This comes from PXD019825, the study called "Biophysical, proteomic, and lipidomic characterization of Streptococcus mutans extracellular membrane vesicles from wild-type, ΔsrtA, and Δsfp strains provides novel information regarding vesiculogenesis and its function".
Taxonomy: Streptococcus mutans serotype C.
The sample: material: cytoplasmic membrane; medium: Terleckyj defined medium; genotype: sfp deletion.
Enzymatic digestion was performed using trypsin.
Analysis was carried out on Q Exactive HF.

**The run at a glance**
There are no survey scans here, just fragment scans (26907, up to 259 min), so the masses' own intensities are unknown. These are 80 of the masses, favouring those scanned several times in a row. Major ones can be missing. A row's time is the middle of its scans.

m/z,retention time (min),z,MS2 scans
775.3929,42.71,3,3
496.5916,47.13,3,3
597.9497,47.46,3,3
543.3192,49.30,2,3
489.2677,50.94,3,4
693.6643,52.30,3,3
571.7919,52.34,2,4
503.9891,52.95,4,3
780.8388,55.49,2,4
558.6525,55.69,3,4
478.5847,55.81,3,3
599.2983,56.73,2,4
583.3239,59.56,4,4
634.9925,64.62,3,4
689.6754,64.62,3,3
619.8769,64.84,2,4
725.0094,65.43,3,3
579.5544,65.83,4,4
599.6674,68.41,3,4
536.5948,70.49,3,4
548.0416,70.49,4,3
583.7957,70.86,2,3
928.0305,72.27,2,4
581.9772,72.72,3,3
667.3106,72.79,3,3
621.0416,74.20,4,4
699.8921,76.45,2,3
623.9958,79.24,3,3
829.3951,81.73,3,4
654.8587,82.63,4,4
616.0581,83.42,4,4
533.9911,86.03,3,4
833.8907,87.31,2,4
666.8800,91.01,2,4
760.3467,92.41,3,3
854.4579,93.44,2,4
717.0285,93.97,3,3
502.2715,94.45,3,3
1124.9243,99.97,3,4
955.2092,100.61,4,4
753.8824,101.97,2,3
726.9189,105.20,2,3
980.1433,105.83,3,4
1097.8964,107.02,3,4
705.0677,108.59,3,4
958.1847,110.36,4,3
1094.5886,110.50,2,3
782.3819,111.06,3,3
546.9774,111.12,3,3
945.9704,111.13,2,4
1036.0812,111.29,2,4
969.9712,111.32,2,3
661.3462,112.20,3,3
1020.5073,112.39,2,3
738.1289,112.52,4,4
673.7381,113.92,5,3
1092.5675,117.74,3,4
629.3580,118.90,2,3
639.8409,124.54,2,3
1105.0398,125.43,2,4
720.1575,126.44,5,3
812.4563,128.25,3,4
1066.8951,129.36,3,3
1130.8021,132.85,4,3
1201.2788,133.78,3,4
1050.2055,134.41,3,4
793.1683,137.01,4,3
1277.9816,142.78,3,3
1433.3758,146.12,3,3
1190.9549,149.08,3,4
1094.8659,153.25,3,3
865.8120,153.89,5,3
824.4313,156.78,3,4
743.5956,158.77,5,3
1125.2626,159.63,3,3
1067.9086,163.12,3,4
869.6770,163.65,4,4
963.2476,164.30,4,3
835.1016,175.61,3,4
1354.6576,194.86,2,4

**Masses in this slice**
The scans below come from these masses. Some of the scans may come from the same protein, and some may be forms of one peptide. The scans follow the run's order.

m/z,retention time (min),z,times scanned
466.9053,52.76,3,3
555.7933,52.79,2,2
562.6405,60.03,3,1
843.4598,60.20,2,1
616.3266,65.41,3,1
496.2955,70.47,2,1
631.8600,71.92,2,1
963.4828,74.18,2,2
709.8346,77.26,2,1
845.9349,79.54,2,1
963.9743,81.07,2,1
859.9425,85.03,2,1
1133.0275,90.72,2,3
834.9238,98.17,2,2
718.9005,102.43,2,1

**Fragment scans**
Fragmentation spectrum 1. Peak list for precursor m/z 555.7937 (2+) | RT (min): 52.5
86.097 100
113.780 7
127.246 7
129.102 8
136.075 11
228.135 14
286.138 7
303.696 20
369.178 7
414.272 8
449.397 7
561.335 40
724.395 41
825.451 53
ID: DGLTYTATLR 90%
Protein: Oligopeptide ABC transporter, substrate-binding protein OppA (oppA, Q8DW25)
Fragment annotation:
  86.097 imm. L/I
  136.075 imm. Y
  286.138 b(3)
  369.178 b(4)-H2O
  561.335 y(5)
  724.395 y(6)
  825.451 y(7)

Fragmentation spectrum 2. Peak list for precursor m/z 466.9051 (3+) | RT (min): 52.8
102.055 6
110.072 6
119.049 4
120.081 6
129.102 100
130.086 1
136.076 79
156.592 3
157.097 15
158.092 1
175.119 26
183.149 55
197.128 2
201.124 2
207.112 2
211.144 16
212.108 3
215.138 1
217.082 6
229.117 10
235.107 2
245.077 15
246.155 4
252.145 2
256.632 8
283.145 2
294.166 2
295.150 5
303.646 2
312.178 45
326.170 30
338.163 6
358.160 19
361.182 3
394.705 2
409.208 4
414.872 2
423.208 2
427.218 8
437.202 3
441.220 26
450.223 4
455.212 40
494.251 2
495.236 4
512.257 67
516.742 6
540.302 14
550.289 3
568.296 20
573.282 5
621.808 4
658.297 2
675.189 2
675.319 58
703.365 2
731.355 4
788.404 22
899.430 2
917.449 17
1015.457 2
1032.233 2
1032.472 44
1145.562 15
ID: GVPLDELYAEHR 99%
Protein: Mannose-6-phosphate isomerase (pmi, Q59935)
Fragment annotation:
  102.055 imm. E
  110.072 imm. H
  129.102 a(2)
  136.076 imm. Y
  156.592 y(2)²⁺
  157.097 b(2)
  158.092 y(1)-NH3
  175.119 y(1)
  183.149 int PL-CO
  197.128 int VP
  201.124 int LD-CO
  207.112 int YA-CO
  211.144 int PL
  212.108 y(3)-H2O²⁺
  217.082 int DE-CO
  229.117 int LD
  235.107 int YA
  245.077 int DE
  256.632 y(4)²⁺
  294.166 y(2)-H2O
  295.150 y(2)-NH3
  312.178 y(2)
  326.170 int PLD
  338.163 y(5)²⁺
  358.160 int LDE
  394.705 y(6)²⁺
  414.872 y(10)³⁺
  423.208 y(3)-H2O
  441.220 y(3)
  450.223 y(7)-H2O²⁺
  455.212 int PLDE
  494.251 y(4)-H2O
  512.257 y(4)
  516.742 y(8)²⁺
  568.296 int PLDEL
  573.282 y(9)²⁺
  621.808 y(10)²⁺
  658.297 y(5)-NH3
  675.319 y(5)
  731.355 int PLDELY
  788.404 y(6)
  899.430 y(7)-H2O
  917.449 y(7)
  1032.472 y(8)
  1145.562 y(9)

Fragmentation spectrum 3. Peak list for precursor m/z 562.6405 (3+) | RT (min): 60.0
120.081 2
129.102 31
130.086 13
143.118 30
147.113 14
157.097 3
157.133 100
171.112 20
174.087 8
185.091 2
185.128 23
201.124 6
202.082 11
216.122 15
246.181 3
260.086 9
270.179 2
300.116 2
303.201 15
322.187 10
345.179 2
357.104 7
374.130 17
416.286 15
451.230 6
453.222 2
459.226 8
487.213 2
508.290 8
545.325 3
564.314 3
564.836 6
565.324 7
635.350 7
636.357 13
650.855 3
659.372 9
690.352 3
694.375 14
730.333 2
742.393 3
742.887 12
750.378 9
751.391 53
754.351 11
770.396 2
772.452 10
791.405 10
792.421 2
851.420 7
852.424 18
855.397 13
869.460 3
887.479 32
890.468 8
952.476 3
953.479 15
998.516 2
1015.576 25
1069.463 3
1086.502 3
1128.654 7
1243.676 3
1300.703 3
ID: AINSGDIKDLNELGVK 99%
Protein: Oligopeptide ABC transporter, substrate-binding protein OppA (oppA, Q8DW25)
Fragment annotation:
  129.102 y(1)-H2O
  130.086 y(1)-NH3
  147.113 y(1)
  157.097 int GV
  157.133 a(2)
  174.087 int NS-CO
  185.128 b(2)
  202.082 int NS
  246.181 y(2)
  260.086 int SGD
  270.179 int LGV
  303.201 y(3)
  374.130 int NSGD
  416.286 y(4)
  508.290 y(9)²⁺
  545.325 y(5)
  564.836 y(10)²⁺
  650.855 y(12)²⁺
  659.372 y(6)
  694.375 y(13)²⁺
  742.393 y(14)-H2O²⁺
  742.887 y(14)-NH3²⁺
  751.391 y(14)²⁺
  770.396 b(15)²⁺
  772.452 y(7)
  869.460 y(8)-H2O
  887.479 y(8)
  1015.576 y(9)
  1128.654 y(10)
  1243.676 y(11)
  1300.703 y(12)
Likely interfering peptide: GLTTDAIEFR, 2+, precursor 561.79. Ions: b(2) 171.112, y(2) 322.187, y(3) 451.230, y(4) 564.314, y(5) 635.350, y(6) 750.378, y(7) 851.420

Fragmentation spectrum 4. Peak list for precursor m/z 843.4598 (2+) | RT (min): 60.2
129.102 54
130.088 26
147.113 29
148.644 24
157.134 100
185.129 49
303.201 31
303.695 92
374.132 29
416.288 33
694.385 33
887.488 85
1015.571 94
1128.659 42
The same neutral mass as scan 3, in a different charge state and at about the same time. The peaks in common include that scan's b(2), y(1), y(3), y(4), y(8), y(9), y(10) and y(13)²⁺.
ID: AINSGDIKDLNELGVK 99%
Protein: Oligopeptide ABC transporter, substrate-binding protein OppA (oppA, Q8DW25)
Fragment annotation:
  129.102 y(1)-H2O
  130.088 y(1)-NH3
  147.113 y(1)
  157.134 a(2)
  185.129 b(2)
  303.201 y(3)
  374.132 int NSGD
  416.288 y(4)
  694.385 y(13)²⁺
  887.488 y(8)
  1015.571 y(9)
  1128.659 y(10)

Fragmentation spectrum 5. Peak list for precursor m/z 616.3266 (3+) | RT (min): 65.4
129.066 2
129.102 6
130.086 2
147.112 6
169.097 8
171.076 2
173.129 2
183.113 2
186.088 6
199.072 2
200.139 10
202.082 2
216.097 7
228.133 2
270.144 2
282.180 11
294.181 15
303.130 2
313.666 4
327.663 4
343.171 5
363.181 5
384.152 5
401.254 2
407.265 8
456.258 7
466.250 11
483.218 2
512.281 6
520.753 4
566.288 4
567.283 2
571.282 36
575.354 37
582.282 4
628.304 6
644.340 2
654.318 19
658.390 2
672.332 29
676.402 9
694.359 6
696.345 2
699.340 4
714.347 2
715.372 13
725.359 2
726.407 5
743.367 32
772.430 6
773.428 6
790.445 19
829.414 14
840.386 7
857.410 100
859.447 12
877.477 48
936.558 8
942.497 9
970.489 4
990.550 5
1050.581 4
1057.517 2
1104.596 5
ID: RGELDTANISNTPALFK 99%
Protein: Oligopeptide ABC transporter, substrate-binding protein OppA (oppA, Q8DW25)
Fragment annotation:
  129.102 y(1)-H2O
  130.086 y(1)-NH3
  147.112 y(1)
  169.097 int PA
  186.088 int AN
  200.139 int NI-CO
  202.082 int SN
  216.097 int NT
  228.133 int NI
  270.144 int TPA
  282.180 int PAL
  294.181 y(2)
  303.130 int SNT
  327.663 b(6)-H2O²⁺
  343.171 b(3)
  363.181 b(7)-H2O²⁺
  407.265 y(3)
  456.258 b(4)
  520.753 b(10)-NH3²⁺
  571.282 b(5)
  575.354 y(5)
  628.304 b(12)-NH3²⁺
  644.340 a(6)
  654.318 b(6)-H2O
  658.390 y(6)-H2O
  672.332 b(6)
  676.402 y(6)
  715.372 a(7)
  725.359 b(7)-H2O
  743.367 b(7)
  772.430 y(7)-H2O
  790.445 y(7)
  829.414 a(8)
  840.386 b(8)-NH3
  857.410 b(8)
  877.477 y(8)
  942.497 a(9)
  970.489 b(9)
  1057.517 b(10)
  1104.596 y(10)

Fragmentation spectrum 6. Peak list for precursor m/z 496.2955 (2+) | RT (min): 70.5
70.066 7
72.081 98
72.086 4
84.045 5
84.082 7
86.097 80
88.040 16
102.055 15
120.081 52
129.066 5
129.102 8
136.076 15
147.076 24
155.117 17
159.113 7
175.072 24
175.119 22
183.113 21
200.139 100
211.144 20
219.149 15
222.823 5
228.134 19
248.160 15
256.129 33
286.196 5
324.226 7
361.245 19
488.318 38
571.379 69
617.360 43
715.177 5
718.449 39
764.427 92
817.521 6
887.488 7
ID: SSVFPLLTK 99%
Protein: Mannose-6-phosphate isomerase (pmi, Q59935)
Fragment annotation:
  70.066 imm. P
  72.081 imm. V
  84.082 imm. K-NH3
  86.097 imm. L/I
  120.081 imm. F
  129.102 y(1)-H2O
  147.076 a(2)
  175.072 b(2)
  211.144 int PL
  248.160 y(2)
  256.129 b(3)-H2O
  286.196 y(5)²⁺
  324.226 int PLL
  361.245 y(3)
  571.379 y(5)
  718.449 y(6)
  817.521 y(7)

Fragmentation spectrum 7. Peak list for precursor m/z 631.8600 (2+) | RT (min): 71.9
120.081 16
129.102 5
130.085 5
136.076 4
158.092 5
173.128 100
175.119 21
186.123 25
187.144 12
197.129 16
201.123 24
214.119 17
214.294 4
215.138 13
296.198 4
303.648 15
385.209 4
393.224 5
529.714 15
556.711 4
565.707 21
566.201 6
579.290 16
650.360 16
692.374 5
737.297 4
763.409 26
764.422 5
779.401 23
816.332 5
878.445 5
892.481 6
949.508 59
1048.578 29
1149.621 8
ID: ITVGLEQYALR 99%
Protein: Mannose-6-phosphate isomerase (pmi, Q59935)
Fragment annotation:
  136.076 imm. Y
  158.092 y(1)-NH3
  175.119 y(1)
  187.144 a(2)
  197.129 b(2)-H2O
  215.138 b(2)
  296.198 b(3)-H2O
  650.360 y(5)
  779.401 y(6)
  892.481 y(7)
  949.508 y(8)
  1048.578 y(9)
  1149.621 y(10)

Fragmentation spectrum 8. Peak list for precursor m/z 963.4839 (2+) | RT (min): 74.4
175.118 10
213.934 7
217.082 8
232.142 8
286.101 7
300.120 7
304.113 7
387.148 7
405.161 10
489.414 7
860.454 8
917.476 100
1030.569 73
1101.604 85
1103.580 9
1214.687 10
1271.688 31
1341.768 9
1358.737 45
ID: STDTYSGIAIGNSGSNLLR 99%
Protein: Oligopeptide ABC transporter, substrate-binding protein OppA (oppA, Q8DW25)
Fragment annotation:
  175.118 y(1)
  217.082 int TD
  286.101 b(3)-H2O
  304.113 b(3)
  387.148 b(4)-H2O
  405.161 b(4)
  860.454 y(8)
  917.476 y(9)
  1030.569 y(10)
  1101.604 y(11)
  1214.687 y(12)
  1271.688 y(13)
  1358.737 y(14)

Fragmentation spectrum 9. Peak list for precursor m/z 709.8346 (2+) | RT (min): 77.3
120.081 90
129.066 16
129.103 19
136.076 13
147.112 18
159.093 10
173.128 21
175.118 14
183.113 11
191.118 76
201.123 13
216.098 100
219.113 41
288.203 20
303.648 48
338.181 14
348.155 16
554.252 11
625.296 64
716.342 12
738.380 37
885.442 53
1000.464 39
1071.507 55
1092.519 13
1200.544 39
ID: AFEADFIASEYR 99%
Protein: Cof-type HAD-IIB family hydrolase (IGS65_005840, A0AAX1K0D3)
Fragment annotation:
  120.081 imm. F
  136.076 imm. Y
  175.118 y(1)
  191.118 a(2)
  219.113 b(2)
  338.181 y(2)
  348.155 b(3)
  554.252 y(4)
  625.296 y(5)
  738.380 y(6)
  885.442 y(7)
  1000.464 y(8)
  1071.507 y(9)
  1200.544 y(10)

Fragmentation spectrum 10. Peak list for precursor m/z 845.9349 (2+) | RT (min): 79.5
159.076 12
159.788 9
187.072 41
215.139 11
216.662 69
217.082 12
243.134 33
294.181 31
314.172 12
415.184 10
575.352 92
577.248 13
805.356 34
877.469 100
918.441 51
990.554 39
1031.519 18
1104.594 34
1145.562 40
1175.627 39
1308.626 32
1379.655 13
Relative to scan 5, this peptide measures about 156.10 Da lighter. The peaks in common include that scan's y(2), y(5), y(8) and y(10). Shifted by that mass: scan 5's b(3) to 187.072 (b(2) here), b(5) to 415.184 (b(4) here).
ID: GELDTANISNTPALFK 99%
Protein: Oligopeptide ABC transporter, substrate-binding protein OppA (oppA, Q8DW25)
Fragment annotation:
  159.076 a(2)
  187.072 b(2)
  217.082 int DT
  294.181 y(2)
  415.184 b(4)
  575.352 y(5)
  877.469 y(8)
  990.554 y(9)
  1104.594 y(10)
  1175.627 y(11)
  1379.655 b(14)-H2O
Likely interfering peptide: IEAAYNLLLDNC(cam)QR, 2+, precursor 846.92. Ions: b(2) 243.134, b(3) 314.172, y(4) 577.248, y(6) 805.356, y(7) 918.441, y(8) 1031.519, y(9) 1145.562, y(10) 1308.626

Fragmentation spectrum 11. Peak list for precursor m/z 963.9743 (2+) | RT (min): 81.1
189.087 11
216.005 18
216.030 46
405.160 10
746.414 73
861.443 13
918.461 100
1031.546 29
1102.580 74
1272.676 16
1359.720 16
Compared with scan 8, the neutral mass is about 0.98 Da heavier. Shared peaks include scan 8's b(4). Moved by the same mass: scan 8's y(8) to 861.443, y(9) to 918.461, y(10) to 1031.546, y(11) to 1102.580, y(13) to 1272.676.
ID: STDTYSGIAIGN(deam)SGSNLLR 95%
Protein: Oligopeptide ABC transporter, substrate-binding protein OppA (oppA, Q8DW25)
Fragment annotation:
  189.087 b(2)
  405.160 b(4)
  746.414 y(7)
  861.443 y(8)
  918.461 y(9)
  1031.546 y(10)
  1102.580 y(11)
  1272.676 y(13)
  1359.720 y(14)

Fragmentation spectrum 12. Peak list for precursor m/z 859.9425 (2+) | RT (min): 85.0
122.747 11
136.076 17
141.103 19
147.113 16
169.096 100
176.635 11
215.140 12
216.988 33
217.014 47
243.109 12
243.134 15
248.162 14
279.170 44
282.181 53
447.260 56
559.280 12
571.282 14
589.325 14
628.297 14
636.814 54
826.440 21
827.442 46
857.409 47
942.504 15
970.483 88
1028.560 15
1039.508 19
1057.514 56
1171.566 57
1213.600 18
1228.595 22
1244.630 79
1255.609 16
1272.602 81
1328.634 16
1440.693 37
Relative to scan 5, this peptide measures about 128.09 Da lighter. The peaks in common include scan 5's b(5), b(8), b(9) and b(10). Shifted by that mass: that scan's y(3) to 279.170 (y(2) here), y(5) to 447.260 (y(4) here).
ID: RGELDTANISNTPALF 90%
Protein: Oligopeptide ABC transporter, substrate-binding protein OppA (oppA, Q8DW25)
Fragment annotation:
  141.103 int PA-CO
  169.096 int PA
  215.140 int EL-CO
  243.134 int EL
  279.170 y(2)
  282.181 int PAL
  447.260 y(4)
  571.282 b(5)
  628.297 b(12)-NH3²⁺
  636.814 b(12)²⁺
  857.409 b(8)
  970.483 b(9)
  1039.508 b(10)-H2O
  1057.514 b(10)
  1171.566 b(11)
  1255.609 b(12)-NH3
  1272.602 b(12)
  1440.693 b(14)

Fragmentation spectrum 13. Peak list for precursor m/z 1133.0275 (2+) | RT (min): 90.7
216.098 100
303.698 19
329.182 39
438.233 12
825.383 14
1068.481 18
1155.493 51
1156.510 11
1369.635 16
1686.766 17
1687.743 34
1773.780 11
ID: SQIYSGPYTLSGWNGTN(deam)GSFK 55%; else SQIYSGPYTLSGWN(deam)GTNGSFK 35%
Too few site-determining ions to place the modification firmly.
Protein: Oligopeptide ABC transporter, substrate-binding protein OppA (oppA, Q8DW25)
Fragment annotation (best match):
  216.098 b(2)
  329.182 b(3)
  438.233 y(4)
  825.383 y(8)
  1068.481 y(10)
  1155.493 y(11)
  1369.635 y(13)
  1686.766 y(16)
  1773.780 y(17)

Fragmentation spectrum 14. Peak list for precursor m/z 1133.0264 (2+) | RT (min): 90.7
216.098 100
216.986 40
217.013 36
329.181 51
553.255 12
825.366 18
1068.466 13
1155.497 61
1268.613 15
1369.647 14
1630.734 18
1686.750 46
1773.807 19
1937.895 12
ID: SQIYSGPYTLSGWNGTN(deam)GSFK 80%; else SQIYSGPYTLSGWN(deam)GTNGSFK 10%
Too few site-determining ions to place the modification firmly.
Protein: Oligopeptide ABC transporter, substrate-binding protein OppA (oppA, Q8DW25)
Fragment annotation (best match):
  216.098 b(2)
  329.181 b(3)
  553.255 y(5)
  825.366 y(8)
  1068.466 y(10)
  1155.497 y(11)
  1268.613 y(12)
  1369.647 y(13)
  1686.750 y(16)
  1773.807 y(17)

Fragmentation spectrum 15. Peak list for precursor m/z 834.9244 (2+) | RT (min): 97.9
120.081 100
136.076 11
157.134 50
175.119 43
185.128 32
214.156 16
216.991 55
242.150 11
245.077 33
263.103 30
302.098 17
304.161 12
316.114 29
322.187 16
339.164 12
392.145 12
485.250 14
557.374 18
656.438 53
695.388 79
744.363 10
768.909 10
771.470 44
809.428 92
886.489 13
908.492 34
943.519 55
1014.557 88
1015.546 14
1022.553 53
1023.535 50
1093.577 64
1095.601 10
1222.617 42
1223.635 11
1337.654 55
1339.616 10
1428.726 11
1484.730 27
ID: ALFDEANVNPIYFR 99%
Protein: Oligopeptide ABC transporter, substrate-binding protein OppA (oppA, Q8DW25)
Fragment annotation:
  120.081 imm. F
  136.076 imm. Y
  157.134 a(2)
  175.119 y(1)
  185.128 b(2)
  245.077 int DE
  263.103 int FD
  316.114 int DEA
  322.187 y(2)
  392.145 int FDE
  485.250 y(3)
  695.388 y(5)
  809.428 y(6)
  908.492 y(7)
  1022.553 y(8)
  1093.577 y(9)
  1222.617 y(10)
  1337.654 y(11)
  1484.730 y(12)

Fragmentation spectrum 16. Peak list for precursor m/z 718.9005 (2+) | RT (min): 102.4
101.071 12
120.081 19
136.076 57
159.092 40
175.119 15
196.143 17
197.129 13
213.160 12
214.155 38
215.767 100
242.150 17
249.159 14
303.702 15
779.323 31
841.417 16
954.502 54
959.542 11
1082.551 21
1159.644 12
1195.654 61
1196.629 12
ID: QILQLFQEYVR 99%
Protein: PsaA (psaA, Q93D91)
Fragment annotation:
  101.071 a(1)
  120.081 imm. F
  136.076 imm. Y
  175.119 y(1)
  214.155 a(2)
  242.150 b(2)
  841.417 y(6)
  954.502 y(7)
  1082.551 y(8)
  1195.654 y(9)

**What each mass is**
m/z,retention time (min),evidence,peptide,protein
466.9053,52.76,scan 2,GVPLDELYAEHR,pmi
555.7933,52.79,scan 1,DGLTYTATLR,oppA
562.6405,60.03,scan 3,AINSGDIKDLNELGVK,oppA
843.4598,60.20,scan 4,AINSGDIKDLNELGVK,oppA
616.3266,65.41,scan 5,RGELDTANISNTPALFK,oppA
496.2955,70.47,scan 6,SSVFPLLTK,pmi
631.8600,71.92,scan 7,ITVGLEQYALR,pmi
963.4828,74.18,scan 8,STDTYSGIAIGNSGSNLLR,oppA
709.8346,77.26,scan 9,AFEADFIASEYR,Cof-type HAD-IIB family hydrolase (A0AAX1K0D3)
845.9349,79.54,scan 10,GELDTANISNTPALFK,oppA
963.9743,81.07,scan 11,STDTYSGIAIGN(deam)SGSNLLR,oppA
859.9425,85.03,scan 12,RGELDTANISNTPALF,oppA
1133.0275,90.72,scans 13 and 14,SQIYSGPYTLSGWNGTN(deam)GSFK (site uncertain),oppA
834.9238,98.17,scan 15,ALFDEANVNPIYFR,oppA
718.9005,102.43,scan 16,QILQLFQEYVR,psaA

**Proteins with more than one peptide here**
- Scans 1, 3, 4, 5, 8, 10, 11, 12, 13, 14 and 15: 8 peptides of Oligopeptide ABC transporter, substrate-binding protein OppA (oppA, Q8DW25). These scans cover residues 56-74, 94-103, 149-164, 211-231, 266-282 and 506-519 of its 549 residues.
- Scans 2, 6 and 7: 3 peptides of Mannose-6-phosphate isomerase (pmi, Q59935). These scans cover residues 57-68, 76-84 and 276-286 of its 316 residues.